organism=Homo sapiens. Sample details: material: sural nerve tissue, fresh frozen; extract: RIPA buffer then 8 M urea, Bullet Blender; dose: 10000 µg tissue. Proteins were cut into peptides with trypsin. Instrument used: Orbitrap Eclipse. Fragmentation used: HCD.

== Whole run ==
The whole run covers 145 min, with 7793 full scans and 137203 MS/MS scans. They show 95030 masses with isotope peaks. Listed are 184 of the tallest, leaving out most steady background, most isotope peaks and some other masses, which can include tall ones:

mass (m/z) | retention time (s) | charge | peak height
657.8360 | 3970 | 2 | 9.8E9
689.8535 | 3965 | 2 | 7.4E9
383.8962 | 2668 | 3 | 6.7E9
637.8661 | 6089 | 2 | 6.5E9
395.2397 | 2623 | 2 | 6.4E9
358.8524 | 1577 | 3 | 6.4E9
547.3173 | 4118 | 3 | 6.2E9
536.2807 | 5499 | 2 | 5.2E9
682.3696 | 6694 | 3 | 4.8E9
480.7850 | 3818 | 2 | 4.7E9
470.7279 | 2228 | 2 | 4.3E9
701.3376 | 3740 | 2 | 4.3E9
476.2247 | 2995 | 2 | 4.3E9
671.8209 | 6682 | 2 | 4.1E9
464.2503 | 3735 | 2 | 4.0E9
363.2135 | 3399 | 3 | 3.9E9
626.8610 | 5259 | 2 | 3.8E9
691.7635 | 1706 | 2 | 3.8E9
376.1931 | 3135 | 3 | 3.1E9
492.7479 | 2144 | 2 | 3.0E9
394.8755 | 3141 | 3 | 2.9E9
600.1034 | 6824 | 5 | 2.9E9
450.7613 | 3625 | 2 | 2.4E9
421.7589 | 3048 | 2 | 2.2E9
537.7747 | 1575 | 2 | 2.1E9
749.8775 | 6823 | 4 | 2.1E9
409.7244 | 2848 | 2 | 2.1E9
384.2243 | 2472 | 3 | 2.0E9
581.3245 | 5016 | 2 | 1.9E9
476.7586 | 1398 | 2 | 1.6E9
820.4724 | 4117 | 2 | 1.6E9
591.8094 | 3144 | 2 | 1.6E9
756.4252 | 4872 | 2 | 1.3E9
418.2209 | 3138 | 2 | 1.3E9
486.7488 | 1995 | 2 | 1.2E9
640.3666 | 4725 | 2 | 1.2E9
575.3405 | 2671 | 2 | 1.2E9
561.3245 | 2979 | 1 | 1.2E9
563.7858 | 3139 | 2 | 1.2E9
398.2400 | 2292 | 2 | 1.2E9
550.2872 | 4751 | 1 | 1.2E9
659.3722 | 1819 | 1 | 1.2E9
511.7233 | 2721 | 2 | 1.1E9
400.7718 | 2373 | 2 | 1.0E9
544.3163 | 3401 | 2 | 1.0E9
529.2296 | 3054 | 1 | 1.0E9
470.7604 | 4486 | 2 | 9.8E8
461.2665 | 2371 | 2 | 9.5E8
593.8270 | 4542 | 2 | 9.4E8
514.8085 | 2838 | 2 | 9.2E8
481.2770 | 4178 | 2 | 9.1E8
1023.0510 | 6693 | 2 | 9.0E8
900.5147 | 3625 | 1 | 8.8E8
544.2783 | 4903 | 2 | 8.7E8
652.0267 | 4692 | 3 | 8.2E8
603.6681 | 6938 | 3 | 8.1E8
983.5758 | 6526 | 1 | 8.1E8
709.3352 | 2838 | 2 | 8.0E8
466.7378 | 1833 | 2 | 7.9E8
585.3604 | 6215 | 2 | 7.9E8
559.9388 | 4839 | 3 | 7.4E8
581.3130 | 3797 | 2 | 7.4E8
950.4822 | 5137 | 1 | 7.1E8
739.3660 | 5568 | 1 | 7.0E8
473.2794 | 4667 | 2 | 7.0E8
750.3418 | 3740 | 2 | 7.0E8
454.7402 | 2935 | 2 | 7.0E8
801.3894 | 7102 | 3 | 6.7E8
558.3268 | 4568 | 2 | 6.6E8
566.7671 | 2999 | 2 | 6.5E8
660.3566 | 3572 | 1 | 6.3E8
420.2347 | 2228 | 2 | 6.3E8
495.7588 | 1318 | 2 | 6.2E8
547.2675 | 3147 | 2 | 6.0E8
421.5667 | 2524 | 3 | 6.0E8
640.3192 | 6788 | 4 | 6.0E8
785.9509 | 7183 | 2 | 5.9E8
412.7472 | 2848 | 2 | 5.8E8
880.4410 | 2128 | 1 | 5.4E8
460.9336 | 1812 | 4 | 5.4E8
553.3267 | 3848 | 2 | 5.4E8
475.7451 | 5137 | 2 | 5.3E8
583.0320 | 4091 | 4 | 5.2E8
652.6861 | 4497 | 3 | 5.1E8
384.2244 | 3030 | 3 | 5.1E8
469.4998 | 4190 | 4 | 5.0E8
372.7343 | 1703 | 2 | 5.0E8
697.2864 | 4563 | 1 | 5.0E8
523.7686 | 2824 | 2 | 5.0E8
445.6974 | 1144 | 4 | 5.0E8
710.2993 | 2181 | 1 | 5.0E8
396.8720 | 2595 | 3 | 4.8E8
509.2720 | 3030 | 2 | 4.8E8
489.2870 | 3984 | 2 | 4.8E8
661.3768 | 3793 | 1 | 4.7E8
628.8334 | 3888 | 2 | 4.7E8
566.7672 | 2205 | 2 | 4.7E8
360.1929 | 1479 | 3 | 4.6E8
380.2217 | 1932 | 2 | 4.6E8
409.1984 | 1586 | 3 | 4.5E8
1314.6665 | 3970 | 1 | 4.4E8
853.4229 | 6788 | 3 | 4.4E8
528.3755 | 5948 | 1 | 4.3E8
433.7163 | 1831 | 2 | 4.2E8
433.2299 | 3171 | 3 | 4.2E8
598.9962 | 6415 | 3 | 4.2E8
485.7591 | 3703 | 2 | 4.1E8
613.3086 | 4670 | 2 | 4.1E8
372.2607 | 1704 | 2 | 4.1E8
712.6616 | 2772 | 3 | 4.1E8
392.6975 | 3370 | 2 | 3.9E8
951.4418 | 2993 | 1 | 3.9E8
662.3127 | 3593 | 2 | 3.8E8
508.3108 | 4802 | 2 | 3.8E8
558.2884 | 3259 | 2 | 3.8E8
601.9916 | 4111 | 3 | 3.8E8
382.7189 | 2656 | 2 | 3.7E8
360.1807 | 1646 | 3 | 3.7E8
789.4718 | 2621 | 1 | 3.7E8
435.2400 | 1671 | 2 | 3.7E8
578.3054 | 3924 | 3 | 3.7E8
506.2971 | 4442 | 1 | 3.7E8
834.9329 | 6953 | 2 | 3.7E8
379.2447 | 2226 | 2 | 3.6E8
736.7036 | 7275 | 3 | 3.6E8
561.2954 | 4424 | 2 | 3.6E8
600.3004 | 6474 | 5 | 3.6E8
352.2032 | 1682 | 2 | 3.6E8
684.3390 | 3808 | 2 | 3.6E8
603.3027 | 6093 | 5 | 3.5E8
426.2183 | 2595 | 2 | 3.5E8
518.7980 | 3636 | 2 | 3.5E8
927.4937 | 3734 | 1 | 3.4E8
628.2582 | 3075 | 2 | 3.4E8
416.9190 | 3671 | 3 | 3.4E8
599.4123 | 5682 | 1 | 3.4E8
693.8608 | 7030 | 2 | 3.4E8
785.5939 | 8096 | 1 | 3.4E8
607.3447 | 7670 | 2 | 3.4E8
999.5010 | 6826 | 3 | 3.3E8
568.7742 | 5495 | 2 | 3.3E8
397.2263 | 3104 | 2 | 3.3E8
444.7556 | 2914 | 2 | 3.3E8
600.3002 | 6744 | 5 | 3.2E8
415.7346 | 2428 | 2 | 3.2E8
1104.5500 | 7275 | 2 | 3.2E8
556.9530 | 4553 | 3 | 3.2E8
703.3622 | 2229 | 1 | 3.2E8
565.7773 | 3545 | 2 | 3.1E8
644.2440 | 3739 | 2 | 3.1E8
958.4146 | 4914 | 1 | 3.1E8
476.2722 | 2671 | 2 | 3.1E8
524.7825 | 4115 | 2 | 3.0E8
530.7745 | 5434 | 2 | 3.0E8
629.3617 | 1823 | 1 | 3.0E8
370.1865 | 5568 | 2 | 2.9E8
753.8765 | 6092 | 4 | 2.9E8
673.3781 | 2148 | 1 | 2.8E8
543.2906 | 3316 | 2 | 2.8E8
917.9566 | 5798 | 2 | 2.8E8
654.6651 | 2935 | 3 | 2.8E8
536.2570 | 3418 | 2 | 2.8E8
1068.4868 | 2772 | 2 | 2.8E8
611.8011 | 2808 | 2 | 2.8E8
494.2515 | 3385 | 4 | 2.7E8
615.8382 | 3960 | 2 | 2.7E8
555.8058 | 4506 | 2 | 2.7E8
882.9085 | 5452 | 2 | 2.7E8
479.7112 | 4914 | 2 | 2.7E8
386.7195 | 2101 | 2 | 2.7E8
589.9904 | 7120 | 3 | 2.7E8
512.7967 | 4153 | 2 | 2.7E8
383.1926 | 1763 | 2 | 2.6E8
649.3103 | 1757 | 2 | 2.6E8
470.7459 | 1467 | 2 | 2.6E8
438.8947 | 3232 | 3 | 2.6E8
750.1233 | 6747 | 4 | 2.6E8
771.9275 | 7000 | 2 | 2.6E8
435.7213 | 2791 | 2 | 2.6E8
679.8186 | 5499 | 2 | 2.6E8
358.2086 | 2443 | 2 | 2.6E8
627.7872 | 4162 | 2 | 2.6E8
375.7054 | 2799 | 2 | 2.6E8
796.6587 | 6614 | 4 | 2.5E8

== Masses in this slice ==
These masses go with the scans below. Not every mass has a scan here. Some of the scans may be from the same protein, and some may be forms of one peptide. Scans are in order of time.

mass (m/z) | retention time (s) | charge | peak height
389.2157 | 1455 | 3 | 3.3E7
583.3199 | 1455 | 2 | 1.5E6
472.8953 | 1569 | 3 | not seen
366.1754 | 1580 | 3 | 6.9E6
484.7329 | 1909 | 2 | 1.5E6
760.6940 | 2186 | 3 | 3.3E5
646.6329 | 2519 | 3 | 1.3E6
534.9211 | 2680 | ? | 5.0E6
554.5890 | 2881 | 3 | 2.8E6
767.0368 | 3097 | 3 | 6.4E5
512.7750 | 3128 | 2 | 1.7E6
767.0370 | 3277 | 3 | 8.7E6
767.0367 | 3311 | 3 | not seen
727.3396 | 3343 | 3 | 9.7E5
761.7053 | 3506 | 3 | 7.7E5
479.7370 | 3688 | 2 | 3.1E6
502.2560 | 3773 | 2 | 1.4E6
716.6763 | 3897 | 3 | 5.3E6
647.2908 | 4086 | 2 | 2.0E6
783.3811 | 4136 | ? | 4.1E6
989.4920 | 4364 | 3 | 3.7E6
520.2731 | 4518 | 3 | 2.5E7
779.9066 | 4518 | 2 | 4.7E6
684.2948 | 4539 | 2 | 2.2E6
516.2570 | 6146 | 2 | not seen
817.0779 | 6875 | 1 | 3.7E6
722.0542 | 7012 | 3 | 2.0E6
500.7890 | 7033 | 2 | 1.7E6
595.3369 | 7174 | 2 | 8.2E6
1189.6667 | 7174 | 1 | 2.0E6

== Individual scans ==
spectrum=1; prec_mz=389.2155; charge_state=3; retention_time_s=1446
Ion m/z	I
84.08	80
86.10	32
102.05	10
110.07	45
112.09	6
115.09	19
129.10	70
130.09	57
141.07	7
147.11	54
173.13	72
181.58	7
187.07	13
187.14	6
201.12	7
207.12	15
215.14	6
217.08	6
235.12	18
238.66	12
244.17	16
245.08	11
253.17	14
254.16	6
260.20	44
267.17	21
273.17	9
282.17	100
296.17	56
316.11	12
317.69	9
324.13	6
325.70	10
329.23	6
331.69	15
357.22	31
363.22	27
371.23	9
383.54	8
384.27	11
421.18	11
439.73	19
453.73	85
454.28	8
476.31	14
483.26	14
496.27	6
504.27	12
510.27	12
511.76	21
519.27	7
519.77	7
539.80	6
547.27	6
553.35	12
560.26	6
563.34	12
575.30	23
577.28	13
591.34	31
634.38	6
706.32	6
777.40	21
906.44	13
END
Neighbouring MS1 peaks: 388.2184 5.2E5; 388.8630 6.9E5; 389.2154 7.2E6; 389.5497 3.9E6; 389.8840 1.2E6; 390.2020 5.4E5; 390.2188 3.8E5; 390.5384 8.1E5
Identified fragments: 84.08 Imm-K-NH3 | 86.10 Imm-L/I | 102.05 Imm-E | 110.07 Imm-H | 112.09 Imm-R-NH3 | 129.10 y1-H2O | 130.09 y1-NH3 | 147.11 y1 | 173.13 a2 | 187.07 internal-AD | 201.12 b2 | 207.12 internal-PH-CO | 217.08 internal-DE-CO | 235.12 internal-PH | 245.08 internal-DE | 254.16 internal-RP | 260.20 y2 | 296.17 b5²⁺ | 316.11 internal-ADE | 324.13 internal-HAD | 329.23 a3 | 331.69 b6²⁺ | 357.22 b3 | 371.23 y3-H2O | 383.54 p-NH3³⁺ | 421.18 internal-PHAD | 453.73 b8²⁺ | 454.28 b4 | 483.26 y8²⁺ | 504.27 y4 | 510.27 b9²⁺ | 539.80 y9²⁺ | 563.34 a5 | 575.30 y5 | 591.34 b5 | 777.40 b7 | 906.44 b8
Top hit: SLRPHADELK - 99%
Protein: Apolipoprotein A-IV (APOA4, P06727)

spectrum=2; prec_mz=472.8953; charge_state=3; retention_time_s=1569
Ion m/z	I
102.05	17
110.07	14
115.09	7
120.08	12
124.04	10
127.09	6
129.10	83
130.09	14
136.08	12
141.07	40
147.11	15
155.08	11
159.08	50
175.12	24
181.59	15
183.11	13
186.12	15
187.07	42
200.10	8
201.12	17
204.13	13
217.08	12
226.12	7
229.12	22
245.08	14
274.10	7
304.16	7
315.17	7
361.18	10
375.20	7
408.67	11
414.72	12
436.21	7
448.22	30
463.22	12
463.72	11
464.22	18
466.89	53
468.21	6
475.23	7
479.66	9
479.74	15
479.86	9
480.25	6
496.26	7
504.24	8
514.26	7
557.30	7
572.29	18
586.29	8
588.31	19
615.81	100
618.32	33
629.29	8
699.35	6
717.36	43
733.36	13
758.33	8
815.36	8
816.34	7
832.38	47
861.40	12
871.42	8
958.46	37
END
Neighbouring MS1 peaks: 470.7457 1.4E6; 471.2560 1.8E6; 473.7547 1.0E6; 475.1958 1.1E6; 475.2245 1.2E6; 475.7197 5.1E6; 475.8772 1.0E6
Identified fragments: 102.05 Imm-E | 159.08 a2 | 175.12 y1 | 187.07 b2 | 226.12 internal-PGA | 274.10 b3 | 304.16 y2 | 315.17 internal-GLSG | 361.18 y3 | 448.22 y4 | 466.89 p-H2O³⁺ | 479.74 y10²⁺ | 572.29 y12²⁺ | 615.81 y13²⁺ | 618.32 y6 | 733.36 y7 | 861.40 y9 | 958.46 y10
Top hit: GESGKPGAN[Deamidated]GLSGER - 99%
Protein: Collagen alpha-1(III) chain (COL3A1, P02461)

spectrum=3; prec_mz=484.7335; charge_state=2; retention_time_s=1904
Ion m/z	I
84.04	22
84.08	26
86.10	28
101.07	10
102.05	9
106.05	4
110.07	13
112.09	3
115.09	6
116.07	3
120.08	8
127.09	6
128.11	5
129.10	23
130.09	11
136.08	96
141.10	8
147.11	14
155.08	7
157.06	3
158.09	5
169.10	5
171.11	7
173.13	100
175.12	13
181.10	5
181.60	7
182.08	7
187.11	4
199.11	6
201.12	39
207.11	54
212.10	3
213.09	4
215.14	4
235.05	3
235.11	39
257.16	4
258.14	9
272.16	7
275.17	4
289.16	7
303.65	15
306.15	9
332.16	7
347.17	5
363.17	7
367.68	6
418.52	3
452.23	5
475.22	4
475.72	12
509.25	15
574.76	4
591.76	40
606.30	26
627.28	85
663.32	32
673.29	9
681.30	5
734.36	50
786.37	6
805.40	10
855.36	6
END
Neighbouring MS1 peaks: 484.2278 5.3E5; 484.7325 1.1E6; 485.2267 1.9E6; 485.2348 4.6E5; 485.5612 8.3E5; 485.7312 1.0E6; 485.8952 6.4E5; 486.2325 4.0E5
Identified fragments: 112.09 Imm-R-NH3 | 127.09 internal-GP-CO | 136.08 Imm-Y | 155.08 internal-GP | 158.09 y1-NH3 | 175.12 y1 | 207.11 a2 | 212.10 internal-GPG | 235.11 b2 | 289.16 y3 | 303.65 y6²⁺ | 306.15 b3 | 332.16 y7²⁺ | 363.17 b4 | 367.68 y8²⁺ | 452.23 y4 | 509.25 y5 | 606.30 y6 | 663.32 y7 | 734.36 y8 | 805.40 y9
Top hit: YAAGPGYGGR - 99%
Protein: Lipoma-preferred partner (LPP, Q93052)

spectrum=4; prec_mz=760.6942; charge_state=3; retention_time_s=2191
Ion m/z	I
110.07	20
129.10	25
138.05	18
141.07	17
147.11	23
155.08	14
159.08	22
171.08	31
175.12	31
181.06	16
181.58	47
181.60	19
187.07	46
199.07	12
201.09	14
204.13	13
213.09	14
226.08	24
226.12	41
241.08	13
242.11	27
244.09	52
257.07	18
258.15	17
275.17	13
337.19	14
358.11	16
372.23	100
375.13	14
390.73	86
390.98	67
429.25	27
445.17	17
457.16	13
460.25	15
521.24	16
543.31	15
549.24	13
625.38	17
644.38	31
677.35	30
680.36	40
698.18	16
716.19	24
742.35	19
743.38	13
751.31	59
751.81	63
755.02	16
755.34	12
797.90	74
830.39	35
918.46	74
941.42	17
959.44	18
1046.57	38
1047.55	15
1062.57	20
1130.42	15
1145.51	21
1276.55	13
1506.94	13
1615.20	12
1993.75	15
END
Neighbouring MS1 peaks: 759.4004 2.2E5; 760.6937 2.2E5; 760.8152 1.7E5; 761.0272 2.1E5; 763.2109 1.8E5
Identified fragments: 110.07 Imm-H | 129.10 y1-H2O | 147.11 y1 | 159.08 a2 | 187.07 b2 | 204.13 y2 | 226.12 internal-GPA | 242.11 internal-P[Oxidation]GA | 258.15 y3-NH3 | 275.17 y3 | 372.23 y4 | 429.25 y5 | 445.17 b5 | 549.24 internal-P[Oxidation]GAP[Oxidation]GH | 625.38 y7 | 677.35 y15²⁺ | 751.31 b17²⁺ | 751.81 b17²⁺ M+1 | 755.02 p-NH3³⁺ | 797.90 y18²⁺ | 918.46 y21²⁺ | 1046.57 y12
Top hit: GENGSP[Oxidation]GAP[Oxidation]GAP[Oxidation]GHP[Oxidation]GPPGPVGPAGK - 20%; GENGSP[Oxidation]GAP[Oxidation]GAP[Oxidation]GHPGPP[Oxidation]GPVGPAGK - 15%
Protein: Collagen alpha-1(III) chain (COL3A1, P02461), if the peptide is right

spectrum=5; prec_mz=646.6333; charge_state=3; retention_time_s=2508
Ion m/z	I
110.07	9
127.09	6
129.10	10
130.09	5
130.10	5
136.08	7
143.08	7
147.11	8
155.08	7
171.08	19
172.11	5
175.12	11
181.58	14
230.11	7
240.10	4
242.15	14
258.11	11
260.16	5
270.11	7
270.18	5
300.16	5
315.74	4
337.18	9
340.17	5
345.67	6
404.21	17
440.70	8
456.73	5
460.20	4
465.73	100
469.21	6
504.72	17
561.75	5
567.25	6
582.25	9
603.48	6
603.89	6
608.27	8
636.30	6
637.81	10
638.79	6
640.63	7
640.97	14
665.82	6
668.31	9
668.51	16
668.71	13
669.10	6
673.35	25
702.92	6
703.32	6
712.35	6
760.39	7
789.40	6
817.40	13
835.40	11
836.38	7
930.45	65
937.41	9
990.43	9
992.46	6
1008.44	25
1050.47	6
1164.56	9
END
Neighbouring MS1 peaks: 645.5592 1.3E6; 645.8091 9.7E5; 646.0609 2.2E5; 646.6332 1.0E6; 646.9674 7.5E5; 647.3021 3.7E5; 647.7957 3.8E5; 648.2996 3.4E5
Identified fragments: 127.09 internal-GP-CO | 129.10 y1-H2O | 130.09 y1-NH3 | 143.08 internal-P[Oxidation]G-CO | 147.11 y1 | 155.08 internal-GP | 171.08 internal-P[Oxidation]G | 230.11 internal-TGA | 240.10 internal-P[Oxidation]GS-H2O | 242.15 y2-H2O | 258.11 internal-P[Oxidation]GS | 260.16 y2 | 270.11 b3 | 337.18 y7²⁺ | 404.21 y4 | 456.73 y10-H2O²⁺ | 465.73 y10²⁺ | 608.27 b7 | 640.63 p-H2O³⁺ | 640.97 p-NH3³⁺ | 665.82 y15²⁺ | 673.35 y7 | 760.39 y8 | 817.40 y9 | 930.45 y10 | 937.41 b11 | 990.43 b12-H2O | 1008.44 b12
Top hit: DGPP[Oxidation]GPAGNTGAP[Oxidation]GSP[Oxidation]GVSGP[Oxidation]K - 35%
Protein: Collagen alpha-1(III) chain (COL3A1, P02461), if the peptide is right

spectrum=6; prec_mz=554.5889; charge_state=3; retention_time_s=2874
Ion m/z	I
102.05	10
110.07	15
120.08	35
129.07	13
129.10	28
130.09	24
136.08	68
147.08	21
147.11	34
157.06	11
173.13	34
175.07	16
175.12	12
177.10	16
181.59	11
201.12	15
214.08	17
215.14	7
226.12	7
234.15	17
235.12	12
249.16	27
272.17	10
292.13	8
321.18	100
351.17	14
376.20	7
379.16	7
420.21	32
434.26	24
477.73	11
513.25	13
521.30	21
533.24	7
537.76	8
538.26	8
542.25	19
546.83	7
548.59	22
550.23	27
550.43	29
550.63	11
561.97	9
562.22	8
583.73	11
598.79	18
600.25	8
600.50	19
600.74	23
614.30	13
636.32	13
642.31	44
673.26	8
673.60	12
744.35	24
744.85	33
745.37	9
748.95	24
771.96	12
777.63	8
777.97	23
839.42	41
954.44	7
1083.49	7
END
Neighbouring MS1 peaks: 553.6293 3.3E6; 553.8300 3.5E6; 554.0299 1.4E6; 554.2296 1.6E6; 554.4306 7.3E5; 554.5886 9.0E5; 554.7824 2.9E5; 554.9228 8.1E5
Identified fragments: 102.05 Imm-E | 110.07 Imm-H | 120.08 Imm-F | 147.08 a2 | 157.06 b2-H2O | 175.07 b2 | 175.12 y1 | 214.08 b3-H2O | 292.13 internal-SGF | 351.17 a4 | 376.20 y3 | 379.16 b4 | 420.21 y7²⁺ | 477.73 y8²⁺ | 513.25 y4 | 533.24 y9-H2O²⁺ | 542.25 y9²⁺ | 548.59 p-H2O³⁺ | 598.79 y10²⁺ | 614.30 y5 | 642.31 y11²⁺ | 744.35 y13²⁺ | 744.85 y13²⁺ M+1 | 839.42 y7 | 954.44 y8 | 1083.49 y9
Top hit: SSGFSLEDPQTHSNR - 99%
Protein: Heat shock protein HSP 90-beta (HSP90AB1, P08238)

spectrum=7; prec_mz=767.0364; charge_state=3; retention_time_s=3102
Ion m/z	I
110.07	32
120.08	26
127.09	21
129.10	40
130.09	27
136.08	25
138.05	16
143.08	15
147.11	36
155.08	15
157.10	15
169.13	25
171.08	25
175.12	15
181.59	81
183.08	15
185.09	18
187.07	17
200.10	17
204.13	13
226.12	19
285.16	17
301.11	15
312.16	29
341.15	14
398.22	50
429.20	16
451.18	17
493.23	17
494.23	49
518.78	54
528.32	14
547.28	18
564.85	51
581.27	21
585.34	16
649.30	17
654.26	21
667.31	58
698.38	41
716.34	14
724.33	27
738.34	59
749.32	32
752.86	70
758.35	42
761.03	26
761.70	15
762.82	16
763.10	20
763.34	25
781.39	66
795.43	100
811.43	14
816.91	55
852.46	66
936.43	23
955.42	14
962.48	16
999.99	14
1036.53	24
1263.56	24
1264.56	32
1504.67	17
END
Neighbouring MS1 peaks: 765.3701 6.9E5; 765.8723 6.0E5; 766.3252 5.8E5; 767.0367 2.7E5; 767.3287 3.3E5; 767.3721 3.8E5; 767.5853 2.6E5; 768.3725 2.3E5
Identified fragments: 127.09 internal-GP-CO | 129.10 y1-H2O | 130.09 y1-NH3 | 143.08 internal-P[Oxidation]G-CO | 147.11 y1 | 155.08 internal-GP | 157.10 internal-GV | 171.08 internal-P[Oxidation]G | 185.09 internal-P[Oxidation]A | 187.07 b2 | 226.12 internal-PQ | 285.16 internal-QGV | 301.11 b4 | 341.15 internal-EGGP | 398.22 y8²⁺ | 518.78 y11²⁺ | 528.32 y5 | 547.28 y12²⁺ | 585.34 y6 | 649.30 b8-H2O | 667.31 b8 | 698.38 y7 | 738.34 b9 | 761.03 p-H2O³⁺ | 781.39 y18²⁺ | 795.43 y8 | 816.91 y19²⁺ | 852.46 y9 | 999.99 y23²⁺ | 1036.53 y11 | 1263.56 b16 | 1264.56 b16 M+1 | 1504.67 b19
Top hit: GEGGPP[Oxidation]GVAGPP[Oxidation]GGSGP[Oxidation]AGPP[Oxidation]GPQGVK - 65%
Protein: Collagen alpha-1(III) chain (COL3A1, P02461), if the peptide is right

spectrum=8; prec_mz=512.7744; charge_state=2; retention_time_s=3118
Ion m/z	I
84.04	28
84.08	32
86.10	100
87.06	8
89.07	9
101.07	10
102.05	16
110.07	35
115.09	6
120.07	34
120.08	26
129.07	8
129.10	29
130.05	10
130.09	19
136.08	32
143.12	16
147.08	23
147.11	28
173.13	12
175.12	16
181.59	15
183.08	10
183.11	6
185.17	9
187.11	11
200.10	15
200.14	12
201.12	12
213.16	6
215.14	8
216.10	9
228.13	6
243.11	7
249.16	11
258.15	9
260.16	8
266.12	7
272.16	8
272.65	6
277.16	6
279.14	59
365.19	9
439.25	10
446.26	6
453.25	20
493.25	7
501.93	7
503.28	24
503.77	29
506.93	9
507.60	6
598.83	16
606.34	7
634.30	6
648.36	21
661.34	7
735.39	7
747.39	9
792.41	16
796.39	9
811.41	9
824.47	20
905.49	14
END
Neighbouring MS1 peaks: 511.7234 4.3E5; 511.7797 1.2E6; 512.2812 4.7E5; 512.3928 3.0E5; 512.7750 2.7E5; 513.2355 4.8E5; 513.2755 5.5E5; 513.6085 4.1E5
Identified fragments: 84.04 Imm-E-H2O | 86.10 Imm-L/I | 87.06 Imm-N | 101.07 Imm-Q | 102.05 y1-H2O | 110.07 Imm-H | 120.07 y1 | 200.14 a2 | 215.14 y2-H2O | 228.13 b2 | 272.16 y3-H2O | 365.19 b3 | 453.25 b8²⁺ | 493.25 b4 | 503.77 p-H2O²⁺ | 606.34 b5 | 735.39 b6 | 792.41 b7 | 905.49 b8
Top hit: LNHQLEGLT - 99%
Protein: Apolipoprotein A-IV (APOA4, P06727)

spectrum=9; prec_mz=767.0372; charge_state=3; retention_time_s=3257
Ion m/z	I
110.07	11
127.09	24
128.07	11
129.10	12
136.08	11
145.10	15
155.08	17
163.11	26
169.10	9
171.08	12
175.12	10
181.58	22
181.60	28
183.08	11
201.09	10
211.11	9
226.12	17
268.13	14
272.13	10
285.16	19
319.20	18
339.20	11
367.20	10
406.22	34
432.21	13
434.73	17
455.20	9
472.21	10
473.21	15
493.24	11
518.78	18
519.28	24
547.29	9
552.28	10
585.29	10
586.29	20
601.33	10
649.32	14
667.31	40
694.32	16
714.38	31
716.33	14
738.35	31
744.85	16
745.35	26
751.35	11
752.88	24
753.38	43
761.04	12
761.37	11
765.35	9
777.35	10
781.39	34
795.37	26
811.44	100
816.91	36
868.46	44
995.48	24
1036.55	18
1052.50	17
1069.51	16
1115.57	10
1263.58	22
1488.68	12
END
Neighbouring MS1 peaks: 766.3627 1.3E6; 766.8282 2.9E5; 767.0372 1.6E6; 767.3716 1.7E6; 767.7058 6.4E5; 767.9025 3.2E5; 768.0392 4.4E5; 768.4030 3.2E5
Identified fragments: nothing assigned
Top hit: no peptide assigned

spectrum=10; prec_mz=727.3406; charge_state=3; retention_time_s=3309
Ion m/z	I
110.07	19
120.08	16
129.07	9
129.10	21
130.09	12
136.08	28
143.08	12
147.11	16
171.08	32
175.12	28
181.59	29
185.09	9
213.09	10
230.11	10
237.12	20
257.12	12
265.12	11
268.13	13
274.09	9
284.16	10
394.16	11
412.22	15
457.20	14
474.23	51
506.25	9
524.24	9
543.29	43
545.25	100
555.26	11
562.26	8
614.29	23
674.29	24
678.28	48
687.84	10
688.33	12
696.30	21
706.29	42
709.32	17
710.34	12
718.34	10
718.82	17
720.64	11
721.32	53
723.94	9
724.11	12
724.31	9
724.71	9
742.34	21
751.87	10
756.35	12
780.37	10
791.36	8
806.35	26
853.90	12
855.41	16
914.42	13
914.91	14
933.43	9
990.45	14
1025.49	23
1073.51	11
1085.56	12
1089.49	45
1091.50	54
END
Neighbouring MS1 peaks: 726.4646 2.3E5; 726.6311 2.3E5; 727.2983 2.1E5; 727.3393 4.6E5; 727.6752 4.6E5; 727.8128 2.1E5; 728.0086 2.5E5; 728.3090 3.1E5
Identified fragments: 129.07 b2 | 143.08 internal-AA | 171.08 internal-P[Oxidation]G | 175.12 y1 | 230.11 internal-AGT | 257.12 b4 | 268.13 internal-GPP[Oxidation] | 284.16 internal-P[Oxidation]GL | 412.22 internal-P[Oxidation]GLQ | 457.20 y4-NH3 | 474.23 y4 | 524.24 b7 | 545.25 y10²⁺ | 614.29 y6-CH4SO | 678.28 y6 | 721.32 p-H2O³⁺ | 742.34 y7-CH4SO | 780.37 y16²⁺ | 791.36 b10 | 806.35 y7 | 933.43 b12 | 990.45 b13 | 1025.49 y10-CH4SO | 1073.51 b14-H2O | 1089.49 y10 | 1091.50 b14
Top hit: GAAGPP[Oxidation]GPP[Oxidation]GAAGTP[Oxidation]GLQGM[Oxidation]P[Oxidation]GER - 65%
Protein: Collagen alpha-1(III) chain (COL3A1, P02461), if the peptide is right

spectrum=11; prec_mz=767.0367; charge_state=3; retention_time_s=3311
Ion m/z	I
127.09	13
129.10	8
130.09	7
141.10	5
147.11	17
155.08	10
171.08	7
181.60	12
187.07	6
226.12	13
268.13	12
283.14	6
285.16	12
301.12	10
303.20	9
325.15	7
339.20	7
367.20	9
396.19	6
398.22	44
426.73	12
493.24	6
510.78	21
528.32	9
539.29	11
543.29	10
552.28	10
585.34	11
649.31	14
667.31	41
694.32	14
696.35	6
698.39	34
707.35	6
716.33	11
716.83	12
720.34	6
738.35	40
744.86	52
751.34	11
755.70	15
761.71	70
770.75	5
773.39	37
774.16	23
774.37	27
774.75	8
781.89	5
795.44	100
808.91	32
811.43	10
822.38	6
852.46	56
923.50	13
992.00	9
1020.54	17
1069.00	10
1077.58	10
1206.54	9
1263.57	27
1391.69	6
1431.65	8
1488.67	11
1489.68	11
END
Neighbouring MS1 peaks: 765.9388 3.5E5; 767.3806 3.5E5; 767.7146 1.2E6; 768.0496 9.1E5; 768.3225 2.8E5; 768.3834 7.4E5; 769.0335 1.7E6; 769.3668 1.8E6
Identified fragments: nothing assigned
Top hit: no peptide assigned

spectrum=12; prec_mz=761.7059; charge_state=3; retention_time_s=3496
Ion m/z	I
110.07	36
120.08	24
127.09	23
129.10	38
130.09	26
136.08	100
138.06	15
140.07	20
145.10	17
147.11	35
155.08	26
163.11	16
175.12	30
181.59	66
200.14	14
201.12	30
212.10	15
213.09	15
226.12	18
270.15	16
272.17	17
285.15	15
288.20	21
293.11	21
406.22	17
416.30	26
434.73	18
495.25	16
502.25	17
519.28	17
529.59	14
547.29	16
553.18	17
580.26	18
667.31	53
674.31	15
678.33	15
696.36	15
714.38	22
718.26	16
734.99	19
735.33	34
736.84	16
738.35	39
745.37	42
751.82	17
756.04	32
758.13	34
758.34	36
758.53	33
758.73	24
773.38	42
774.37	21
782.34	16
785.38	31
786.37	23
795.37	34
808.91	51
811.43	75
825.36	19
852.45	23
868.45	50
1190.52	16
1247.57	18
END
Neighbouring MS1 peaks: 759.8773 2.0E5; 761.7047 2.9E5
Identified fragments: 129.10 y1-H2O | 130.09 y1-NH3 | 147.11 y1 | 212.10 internal-GGP | 226.12 internal-AGP | 270.15 internal-P[Oxidation]GV | 285.15 internal-QGV | 406.22 y8²⁺ | 434.73 y9²⁺ | 547.29 y12²⁺ | 667.31 b8 | 696.36 y16²⁺ | 714.38 y7 | 738.35 b9 | 756.04 p-NH3³⁺ | 773.38 y18²⁺ | 795.37 b10 | 808.91 y19²⁺ | 811.43 y8 | 868.45 y9 | 1190.52 b15 | 1247.57 b16
Top hit: GEGGPP[Oxidation]GVAGPPGGSGPAGPP[Oxidation]GP[Oxidation]QGVK - 35%
Protein: Collagen alpha-1(III) chain (COL3A1, P02461), if the peptide is right

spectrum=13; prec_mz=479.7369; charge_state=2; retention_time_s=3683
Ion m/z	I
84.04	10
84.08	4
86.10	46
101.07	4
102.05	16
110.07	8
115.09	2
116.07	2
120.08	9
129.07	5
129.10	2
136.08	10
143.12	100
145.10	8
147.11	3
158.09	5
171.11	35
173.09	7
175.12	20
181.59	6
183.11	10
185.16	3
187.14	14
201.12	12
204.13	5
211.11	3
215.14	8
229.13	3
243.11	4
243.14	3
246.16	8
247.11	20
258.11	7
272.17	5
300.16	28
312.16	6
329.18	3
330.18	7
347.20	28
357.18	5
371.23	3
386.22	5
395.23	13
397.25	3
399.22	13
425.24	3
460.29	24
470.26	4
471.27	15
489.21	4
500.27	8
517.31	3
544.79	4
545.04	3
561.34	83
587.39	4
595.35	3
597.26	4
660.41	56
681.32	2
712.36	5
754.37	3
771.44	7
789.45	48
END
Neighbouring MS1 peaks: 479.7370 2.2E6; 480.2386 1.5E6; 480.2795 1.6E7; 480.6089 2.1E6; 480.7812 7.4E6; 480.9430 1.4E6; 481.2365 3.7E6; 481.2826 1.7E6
Identified fragments: 84.04 Imm-E-H2O | 86.10 Imm-L/I | 101.07 a2 | 102.05 Imm-E | 129.07 b2 | 247.11 y2 | 258.11 b3 | 329.18 a4 | 357.18 b4 | 470.26 b5 | 489.21 y4 | 712.36 b7
Top hit: AGEVINQPM - 50%
Protein: Vinculin (VCL, P18206), if the peptide is right

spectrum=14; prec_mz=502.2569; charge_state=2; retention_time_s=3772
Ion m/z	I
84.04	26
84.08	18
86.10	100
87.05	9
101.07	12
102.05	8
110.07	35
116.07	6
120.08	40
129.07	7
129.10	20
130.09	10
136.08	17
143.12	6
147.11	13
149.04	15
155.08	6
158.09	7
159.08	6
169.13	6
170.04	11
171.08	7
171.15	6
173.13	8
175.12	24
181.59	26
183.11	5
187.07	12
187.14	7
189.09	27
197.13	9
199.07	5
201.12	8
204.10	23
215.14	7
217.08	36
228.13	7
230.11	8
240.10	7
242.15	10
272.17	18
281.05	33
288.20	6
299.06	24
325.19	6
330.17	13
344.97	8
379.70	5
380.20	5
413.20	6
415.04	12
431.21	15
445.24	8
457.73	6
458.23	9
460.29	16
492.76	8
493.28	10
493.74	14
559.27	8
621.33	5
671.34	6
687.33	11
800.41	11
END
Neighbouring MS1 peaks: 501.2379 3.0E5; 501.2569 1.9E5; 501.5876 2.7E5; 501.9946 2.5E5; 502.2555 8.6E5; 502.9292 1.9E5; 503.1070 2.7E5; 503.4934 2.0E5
Identified fragments: 84.04 Imm-E-H2O | 86.10 Imm-L/I | 87.05 Imm-N | 101.07 Imm-Q | 102.05 Imm-E | 187.07 y2-NH3 | 189.09 a2 | 199.07 b2-H2O | 204.10 y2 | 217.08 b2 | 330.17 b3 | 413.20 b4-H2O | 431.21 b4 | 445.24 y4 | 493.74 p-NH3²⁺ | 559.27 b5 | 687.33 b6 | 800.41 b7
Top hit: SELTQQLNA - 99%
Protein: Apolipoprotein A-IV (APOA4, P06727)

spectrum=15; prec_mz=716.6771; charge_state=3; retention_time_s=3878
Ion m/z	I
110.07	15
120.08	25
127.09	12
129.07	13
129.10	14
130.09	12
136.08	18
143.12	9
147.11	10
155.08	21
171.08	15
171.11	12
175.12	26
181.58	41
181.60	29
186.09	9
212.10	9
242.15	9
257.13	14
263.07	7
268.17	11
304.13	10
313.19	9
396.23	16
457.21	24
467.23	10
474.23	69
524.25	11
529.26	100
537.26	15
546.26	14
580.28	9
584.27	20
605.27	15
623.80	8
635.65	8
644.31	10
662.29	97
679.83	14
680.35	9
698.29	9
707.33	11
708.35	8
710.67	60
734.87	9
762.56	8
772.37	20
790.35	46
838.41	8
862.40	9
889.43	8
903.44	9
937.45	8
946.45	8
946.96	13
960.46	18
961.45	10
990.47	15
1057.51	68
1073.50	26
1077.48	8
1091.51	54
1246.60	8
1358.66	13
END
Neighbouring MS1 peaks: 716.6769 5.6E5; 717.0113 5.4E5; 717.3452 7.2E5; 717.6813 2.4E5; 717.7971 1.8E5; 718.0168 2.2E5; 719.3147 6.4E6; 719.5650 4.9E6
Identified fragments: 127.09 internal-GP-CO | 129.07 b2 | 143.12 internal-GL-CO | 155.08 internal-GP | 171.08 internal-P[Oxidation]G | 171.11 internal-GL | 175.12 y1 | 186.09 internal-QG | 257.13 b4 | 268.17 internal-PGL | 457.21 y4-NH3 | 467.23 b6 | 474.23 y4 | 524.25 b7 | 529.26 y10²⁺ | 605.27 y5 | 662.29 y6 | 710.67 p-H2O³⁺ | 790.35 y7 | 862.40 b11 | 889.43 y19-NH3²⁺ | 903.44 y8 | 937.45 y20-H2O²⁺ | 946.45 y20²⁺ | 960.46 y9 | 990.47 b13 | 1057.51 y10 | 1073.50 b14-H2O | 1091.51 b14 | 1358.66 b17
Top hit: GAAGPP[Oxidation]GPP[Oxidation]GAAGTPGLQGMP[Oxidation]GER - 65%
Protein: Collagen alpha-1(III) chain (COL3A1, P02461), if the peptide is right

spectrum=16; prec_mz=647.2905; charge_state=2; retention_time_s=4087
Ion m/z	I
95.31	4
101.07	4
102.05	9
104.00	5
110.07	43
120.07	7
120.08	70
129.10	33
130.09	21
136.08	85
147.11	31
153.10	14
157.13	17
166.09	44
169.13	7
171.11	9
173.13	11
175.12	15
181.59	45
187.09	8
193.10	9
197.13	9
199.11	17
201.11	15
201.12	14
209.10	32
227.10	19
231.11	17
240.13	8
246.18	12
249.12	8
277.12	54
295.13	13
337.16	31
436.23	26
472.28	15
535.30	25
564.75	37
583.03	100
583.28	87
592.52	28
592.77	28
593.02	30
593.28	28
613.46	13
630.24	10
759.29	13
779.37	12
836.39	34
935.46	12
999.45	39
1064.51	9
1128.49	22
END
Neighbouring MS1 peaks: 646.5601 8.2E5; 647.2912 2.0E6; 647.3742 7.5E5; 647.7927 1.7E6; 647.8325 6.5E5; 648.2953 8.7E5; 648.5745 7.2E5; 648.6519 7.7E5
Identified fragments: 101.07 Imm-Q | 102.05 Imm-E | 110.07 Imm-H | 120.08 Imm-F | 136.08 Imm-Y | 166.09 y1 | 209.10 b2 | 277.12 y2-H2O | 295.13 y2 | 337.16 b3 | 436.23 b4 | 535.30 b5 | 564.75 b10²⁺ | 630.24 y5 | 759.29 y6 | 779.37 b7 | 836.39 b8 | 999.45 b9 | 1128.49 b10
Top hit: AHQVVEDGYEF - 99%
Protein: Serine/threonine-protein phosphatase PP1-alpha catalytic subunit (PPP1CA, P62136) (or a close relative)

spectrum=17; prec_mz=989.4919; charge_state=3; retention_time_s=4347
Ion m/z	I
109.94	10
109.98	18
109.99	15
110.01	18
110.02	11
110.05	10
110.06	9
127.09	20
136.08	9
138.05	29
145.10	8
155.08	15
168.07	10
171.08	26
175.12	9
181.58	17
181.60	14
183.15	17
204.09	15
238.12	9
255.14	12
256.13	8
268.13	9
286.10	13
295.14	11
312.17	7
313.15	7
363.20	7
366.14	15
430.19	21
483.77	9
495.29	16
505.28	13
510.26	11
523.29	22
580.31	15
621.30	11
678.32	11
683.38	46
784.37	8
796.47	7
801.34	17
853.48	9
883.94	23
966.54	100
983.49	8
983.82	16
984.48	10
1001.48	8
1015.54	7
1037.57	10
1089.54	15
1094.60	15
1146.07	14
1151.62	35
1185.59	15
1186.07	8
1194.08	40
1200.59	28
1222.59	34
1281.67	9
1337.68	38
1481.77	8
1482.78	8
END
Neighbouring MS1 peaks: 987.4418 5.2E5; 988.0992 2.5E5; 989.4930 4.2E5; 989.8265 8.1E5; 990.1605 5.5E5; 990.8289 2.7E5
Identified fragments: 127.09 a2 | 155.08 b2 | 171.08 internal-GP[Oxidation] | 175.12 y1 | 238.12 b3-H2O | 255.14 y2-NH3 | 256.13 b3 | 268.13 internal-P[Oxidation]GP | 286.10 internal-P[Oxidation]GD | 295.14 b4-H2O | 312.17 y3-NH3 | 313.15 b4 | 430.19 internal-DKGE | 483.77 y10²⁺ | 495.29 a6 | 505.28 b6-H2O | 523.29 b6 | 580.31 b7 | 683.38 y7 | 796.47 y8 | 853.48 y9 | 966.54 y10 | 983.49 p-H2O³⁺ | 983.82 p-NH3³⁺ | 1037.57 y11 | 1094.60 y12 | 1151.62 y13 | 1194.08 y26²⁺ | 1222.59 y27²⁺ | 1337.68 y15
Top hit: GPTGPIGP[Oxidation]P[Oxidation]GPAGQP[Oxidation]GDKGEGGAP[Oxidation]GLP[Oxidation]GIAGPR - 15%; GPTGPIGPP[Oxidation]GP[Oxidation]AGQP[Oxidation]GDKGEGGAP[Oxidation]GLP[Oxidation]GIAGPR - 15%
Protein: Collagen alpha-1(III) chain (COL3A1, P02461), if the peptide is right

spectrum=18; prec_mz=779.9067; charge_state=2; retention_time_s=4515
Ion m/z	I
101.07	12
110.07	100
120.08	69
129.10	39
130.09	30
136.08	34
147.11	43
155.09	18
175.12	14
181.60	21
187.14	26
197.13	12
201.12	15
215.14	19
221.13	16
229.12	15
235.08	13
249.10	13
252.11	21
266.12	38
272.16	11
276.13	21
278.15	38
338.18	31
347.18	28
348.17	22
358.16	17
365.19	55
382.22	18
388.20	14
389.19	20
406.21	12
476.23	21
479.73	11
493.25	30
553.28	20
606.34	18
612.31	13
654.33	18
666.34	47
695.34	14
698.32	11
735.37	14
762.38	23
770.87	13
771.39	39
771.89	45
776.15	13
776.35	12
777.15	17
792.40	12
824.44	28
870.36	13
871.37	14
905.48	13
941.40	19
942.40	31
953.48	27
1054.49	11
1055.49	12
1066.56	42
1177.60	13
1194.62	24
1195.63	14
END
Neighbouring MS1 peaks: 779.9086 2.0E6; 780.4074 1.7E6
Against scan 8, this peptide measures about 534.26 Da heavier. The peaks in common include scan 8's b3, b4, b5, b6, b7 and b8. Shifted by that mass: scan 8's y1 to 654.33 (y5 here).
Identified fragments: 101.07 Imm-Q | 110.07 Imm-H | 120.08 Imm-F | 129.10 y1-H2O | 130.09 y1-NH3 | 147.11 y1 | 187.14 internal-LT-CO | 197.13 internal-LT-H2O | 215.14 internal-LT | 252.11 internal-NH | 266.12 internal-HQ | 272.16 internal-GLT | 276.13 internal-FQ | 278.15 y2 | 347.18 b3-H2O | 348.17 b3-NH3 | 365.19 b3 | 388.20 y3-H2O | 389.19 y3-NH3 | 406.21 y3 | 476.23 b4-NH3 | 493.25 b4 | 553.28 y4 | 606.34 b5 | 654.33 y5 | 666.34 y11²⁺ | 735.37 b6 | 771.39 p-NH3²⁺ | 771.89 p-NH3²⁺ M+1 | 792.40 b7 | 824.44 y7 | 905.48 b8 | 953.48 y8 | 1066.56 y9 | 1177.60 y10-NH3 | 1194.62 y10
Top hit: LNHQLEGLTFQMK - 99%
Protein: Apolipoprotein A-IV (APOA4, P06727)

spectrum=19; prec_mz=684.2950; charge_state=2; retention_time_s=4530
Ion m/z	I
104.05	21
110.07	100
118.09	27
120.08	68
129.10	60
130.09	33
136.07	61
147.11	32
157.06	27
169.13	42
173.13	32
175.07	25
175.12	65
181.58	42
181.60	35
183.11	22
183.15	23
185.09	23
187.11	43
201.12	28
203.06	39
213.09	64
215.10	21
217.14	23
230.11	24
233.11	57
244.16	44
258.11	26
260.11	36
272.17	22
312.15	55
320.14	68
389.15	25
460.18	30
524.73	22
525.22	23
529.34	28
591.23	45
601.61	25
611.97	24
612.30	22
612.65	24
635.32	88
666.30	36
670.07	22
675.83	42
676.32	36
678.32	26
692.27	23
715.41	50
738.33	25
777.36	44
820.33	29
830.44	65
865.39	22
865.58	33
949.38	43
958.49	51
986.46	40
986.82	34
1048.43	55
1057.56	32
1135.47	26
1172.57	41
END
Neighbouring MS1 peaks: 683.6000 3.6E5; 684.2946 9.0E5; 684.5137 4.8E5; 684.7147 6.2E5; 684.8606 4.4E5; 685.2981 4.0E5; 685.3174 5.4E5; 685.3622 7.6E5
Identified fragments: 104.05 Imm-M | 118.09 y1 | 215.10 y2-H2O | 233.11 y2 | 260.11 b2 | 320.14 y3 | 389.15 b3 | 460.18 b4 | 591.23 b5 | 692.27 b6 | 777.36 y7 | 820.33 b7 | 949.38 b8 | 1048.43 b9 | 1135.47 b10
Top hit: MQEAMTQEVSDV - 99%
Protein: Vinculin (VCL, P18206)

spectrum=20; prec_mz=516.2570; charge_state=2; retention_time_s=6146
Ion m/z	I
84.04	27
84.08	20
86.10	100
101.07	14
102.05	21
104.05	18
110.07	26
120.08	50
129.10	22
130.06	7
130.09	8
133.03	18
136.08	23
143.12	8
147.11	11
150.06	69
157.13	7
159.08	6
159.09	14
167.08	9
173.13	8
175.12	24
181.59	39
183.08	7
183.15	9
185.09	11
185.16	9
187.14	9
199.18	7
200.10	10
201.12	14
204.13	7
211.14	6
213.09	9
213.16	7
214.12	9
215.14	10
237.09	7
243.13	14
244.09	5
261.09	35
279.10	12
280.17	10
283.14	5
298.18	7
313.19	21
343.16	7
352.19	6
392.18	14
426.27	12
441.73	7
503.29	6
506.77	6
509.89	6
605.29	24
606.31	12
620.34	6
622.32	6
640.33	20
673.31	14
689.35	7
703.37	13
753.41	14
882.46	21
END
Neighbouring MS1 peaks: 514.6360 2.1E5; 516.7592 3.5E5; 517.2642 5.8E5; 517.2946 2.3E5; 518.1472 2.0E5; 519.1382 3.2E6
Identified fragments: 84.04 Imm-E-H2O | 86.10 Imm-L/I | 102.05 Imm-E | 104.05 Imm-M | 150.06 y1 | 214.12 b2 | 261.09 y2-H2O | 279.10 y2 | 280.17 internal-PSI-H2O | 298.18 internal-PSI | 343.16 b3 | 392.18 y3 | 622.32 b6-H2O | 640.33 b6 | 689.35 y6 | 753.41 b7 | 882.46 b8
Top hit: VNEPSILEM - 98%
Protein: Apolipoprotein L1 (APOL1, O14791)

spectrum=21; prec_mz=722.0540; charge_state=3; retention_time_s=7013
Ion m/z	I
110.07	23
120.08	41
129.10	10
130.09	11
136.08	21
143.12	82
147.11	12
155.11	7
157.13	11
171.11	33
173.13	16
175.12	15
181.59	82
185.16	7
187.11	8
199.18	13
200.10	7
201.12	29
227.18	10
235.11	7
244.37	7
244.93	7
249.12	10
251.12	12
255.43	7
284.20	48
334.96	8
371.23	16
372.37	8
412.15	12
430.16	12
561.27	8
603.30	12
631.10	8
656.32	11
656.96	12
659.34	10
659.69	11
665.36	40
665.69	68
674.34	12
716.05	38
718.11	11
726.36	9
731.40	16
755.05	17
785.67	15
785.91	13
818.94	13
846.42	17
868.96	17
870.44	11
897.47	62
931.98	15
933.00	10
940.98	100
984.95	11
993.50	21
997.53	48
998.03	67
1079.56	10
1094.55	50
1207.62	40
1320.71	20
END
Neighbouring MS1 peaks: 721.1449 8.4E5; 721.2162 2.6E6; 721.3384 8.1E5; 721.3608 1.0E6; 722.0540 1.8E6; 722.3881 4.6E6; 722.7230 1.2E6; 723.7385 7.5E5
Identified fragments: 120.08 Imm-F | 129.10 y1-H2O | 130.09 y1-NH3 | 143.12 a2 | 147.11 y1 | 171.11 b2 | 173.13 internal-LS-CO | 199.18 internal-IL-CO | 201.12 internal-LS | 227.18 internal-IL | 249.12 internal-TF | 284.20 b3 | 371.23 b4 | 665.36 y18³⁺ | 665.69 y18³⁺ M+1 | 716.05 p-H2O³⁺ | 731.40 y6 | 846.42 y7 | 868.96 y15²⁺ | 897.47 y16²⁺ | 931.98 y17-H2O²⁺ | 940.98 y17²⁺ | 993.50 y8 | 997.53 y18²⁺ | 998.03 y18²⁺ M+1 | 1094.55 y9 | 1207.62 y10 | 1320.71 y11
Top hit: GILSGTSDLLLTFDEAEVRK - 99%
Protein: Vinculin (VCL, P18206)

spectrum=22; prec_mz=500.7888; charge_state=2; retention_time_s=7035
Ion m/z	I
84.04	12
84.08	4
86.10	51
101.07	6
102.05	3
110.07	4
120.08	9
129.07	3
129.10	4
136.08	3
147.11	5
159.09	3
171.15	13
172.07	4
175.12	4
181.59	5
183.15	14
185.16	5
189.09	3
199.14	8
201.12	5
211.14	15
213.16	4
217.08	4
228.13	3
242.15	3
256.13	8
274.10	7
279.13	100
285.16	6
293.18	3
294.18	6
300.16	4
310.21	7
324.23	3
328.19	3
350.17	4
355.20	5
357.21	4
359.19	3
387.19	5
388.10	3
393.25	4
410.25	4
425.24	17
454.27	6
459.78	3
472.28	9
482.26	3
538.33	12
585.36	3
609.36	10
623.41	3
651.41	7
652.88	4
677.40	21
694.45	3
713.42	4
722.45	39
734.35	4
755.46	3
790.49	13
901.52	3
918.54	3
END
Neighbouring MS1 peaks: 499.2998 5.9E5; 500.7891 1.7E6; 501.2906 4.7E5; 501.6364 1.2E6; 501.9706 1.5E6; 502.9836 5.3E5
Identified fragments: 86.10 Imm-L/I | 136.08 Imm-Y | 183.15 a2 | 185.16 internal-IV-CO | 211.14 b2 | 213.16 internal-IV | 279.13 y2 | 300.16 internal-DIA | 310.21 internal-PIV | 324.23 b3 | 328.19 internal-IVD | 350.17 y3 | 425.24 internal-PIVD | 538.33 b5 | 609.36 internal-PIVDIA | 651.41 b6 | 694.45 a7 | 722.45 b7
Top hit: LPIVDIAPY - 95%
Protein: Collagen alpha-1(III) chain (COL3A1, P02461)

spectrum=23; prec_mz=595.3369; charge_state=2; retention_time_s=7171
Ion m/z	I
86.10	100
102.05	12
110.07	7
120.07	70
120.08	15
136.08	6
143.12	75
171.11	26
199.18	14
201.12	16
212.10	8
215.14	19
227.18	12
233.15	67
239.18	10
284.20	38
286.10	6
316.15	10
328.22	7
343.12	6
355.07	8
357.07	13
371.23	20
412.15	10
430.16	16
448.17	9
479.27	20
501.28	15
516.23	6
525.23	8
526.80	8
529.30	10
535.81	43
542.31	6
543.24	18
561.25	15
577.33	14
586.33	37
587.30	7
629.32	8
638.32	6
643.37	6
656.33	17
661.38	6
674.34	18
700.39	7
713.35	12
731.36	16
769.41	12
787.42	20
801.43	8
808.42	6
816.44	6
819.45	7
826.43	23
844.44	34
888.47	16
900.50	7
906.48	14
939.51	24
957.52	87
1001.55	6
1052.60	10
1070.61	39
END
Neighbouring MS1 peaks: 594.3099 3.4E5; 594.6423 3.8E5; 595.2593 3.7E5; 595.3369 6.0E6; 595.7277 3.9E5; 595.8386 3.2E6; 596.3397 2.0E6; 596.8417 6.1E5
Against scan 21, this peptide measures about 974.48 Da lighter. Recurring here: that scan's b2, b3 and b4. Shifted by that mass: that scan's y9 to 120.07 (y1 here), y10 to 233.15 (y2 here).
Identified fragments: 86.10 Imm-L/I | 102.05 y1-H2O | 120.07 y1 | 143.12 a2 | 171.11 b2 | 199.18 internal-IL-CO | 201.12 internal-LS | 215.14 y2-H2O | 227.18 internal-IL | 233.15 y2 | 284.20 b3 | 316.15 internal-SDL | 328.22 y3-H2O | 371.23 b4 | 529.30 b6 | 586.33 p-H2O²⁺ | 643.37 y6-H2O | 661.38 y6 | 713.35 b8-H2O | 731.36 b8 | 801.43 y8-H2O | 816.44 a9 | 819.45 y8 | 826.43 b9-H2O | 844.44 b9 | 888.47 y9-H2O | 906.48 y9 | 939.51 b10-H2O | 957.52 b10 | 1001.55 y10-H2O | 1052.60 b11-H2O | 1070.61 b11
Top hit: GILSGTSDLLLT - 99%
Protein: Vinculin (VCL, P18206)

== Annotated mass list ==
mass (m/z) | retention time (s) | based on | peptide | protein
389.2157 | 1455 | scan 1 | SLRPHADELK | APOA4
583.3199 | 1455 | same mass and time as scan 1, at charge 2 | SLRPHADELK | APOA4
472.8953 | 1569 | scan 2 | GESGKPGAN[Deamidated]GLSGER | COL3A1
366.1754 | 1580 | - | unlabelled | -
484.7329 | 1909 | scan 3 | YAAGPGYGGR | LPP
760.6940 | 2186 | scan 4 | GENGSP[Oxidation]GAP[Oxidation]GAP[Oxidation]GHP[Oxidation]GPPGPVGPAGK (only a guess) | COL3A1, if the peptide is right
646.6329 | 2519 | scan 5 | DGPP[Oxidation]GPAGNTGAP[Oxidation]GSP[Oxidation]GVSGP[Oxidation]K (only a guess) | COL3A1, if the peptide is right
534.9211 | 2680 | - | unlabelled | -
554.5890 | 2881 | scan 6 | SSGFSLEDPQTHSNR | HSP90AB1
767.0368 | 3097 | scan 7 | GEGGPP[Oxidation]GVAGPP[Oxidation]GGSGP[Oxidation]AGPP[Oxidation]GPQGVK (uncertain) | COL3A1, if the peptide is right
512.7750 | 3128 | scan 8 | LNHQLEGLT | APOA4
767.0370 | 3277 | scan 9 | unlabelled | -
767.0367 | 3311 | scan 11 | unlabelled | -
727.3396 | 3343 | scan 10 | GAAGPP[Oxidation]GPP[Oxidation]GAAGTP[Oxidation]GLQGM[Oxidation]P[Oxidation]GER (uncertain) | COL3A1, if the peptide is right
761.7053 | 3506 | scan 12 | GEGGPP[Oxidation]GVAGPPGGSGPAGPP[Oxidation]GP[Oxidation]QGVK (only a guess) | COL3A1, if the peptide is right
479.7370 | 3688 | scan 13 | AGEVINQPM (uncertain) | VCL, if the peptide is right
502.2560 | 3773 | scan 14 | SELTQQLNA | APOA4
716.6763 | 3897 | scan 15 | GAAGPP[Oxidation]GPP[Oxidation]GAAGTPGLQGMP[Oxidation]GER (uncertain) | COL3A1, if the peptide is right
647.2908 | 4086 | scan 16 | AHQVVEDGYEF | PPP1CA (or a close relative)
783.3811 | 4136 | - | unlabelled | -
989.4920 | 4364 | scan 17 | GPTGPIGP[Oxidation]P[Oxidation]GPAGQP[Oxidation]GDKGEGGAP[Oxidation]GLP[Oxidation]GIAGPR (only a guess) | COL3A1, if the peptide is right
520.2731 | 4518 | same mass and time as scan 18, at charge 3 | LNHQLEGLTFQMK | APOA4
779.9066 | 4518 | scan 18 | LNHQLEGLTFQMK | APOA4
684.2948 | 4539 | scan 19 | MQEAMTQEVSDV | VCL
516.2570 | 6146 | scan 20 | VNEPSILEM | APOL1
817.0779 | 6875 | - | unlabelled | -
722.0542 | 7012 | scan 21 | GILSGTSDLLLTFDEAEVRK | VCL
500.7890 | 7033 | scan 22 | LPIVDIAPY | COL3A1
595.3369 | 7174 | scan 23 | GILSGTSDLLLT | VCL
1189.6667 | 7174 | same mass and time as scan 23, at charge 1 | GILSGTSDLLLT | VCL

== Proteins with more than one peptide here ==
- Scans 1, 8, 14 and 18: 4 peptides of Apolipoprotein A-IV (APOA4, P06727). These scans cover residues 52-60, 178-187 and 234-246 of its 396 residues.
- Scans 2 and 22: 2 peptides of Collagen alpha-1(III) chain (COL3A1, P02461). These scans cover residues 978-992 and 1439-1447 of its 1466 residues. Scans 4, 5, 7, 10, 12, 15 and 17 may belong here too.
- Scans 19, 21 and 23: 3 peptides of Vinculin (VCL, P18206). These scans cover residues 114-133 and 587-598 of its 1134 residues. Scan 13 may belong here too.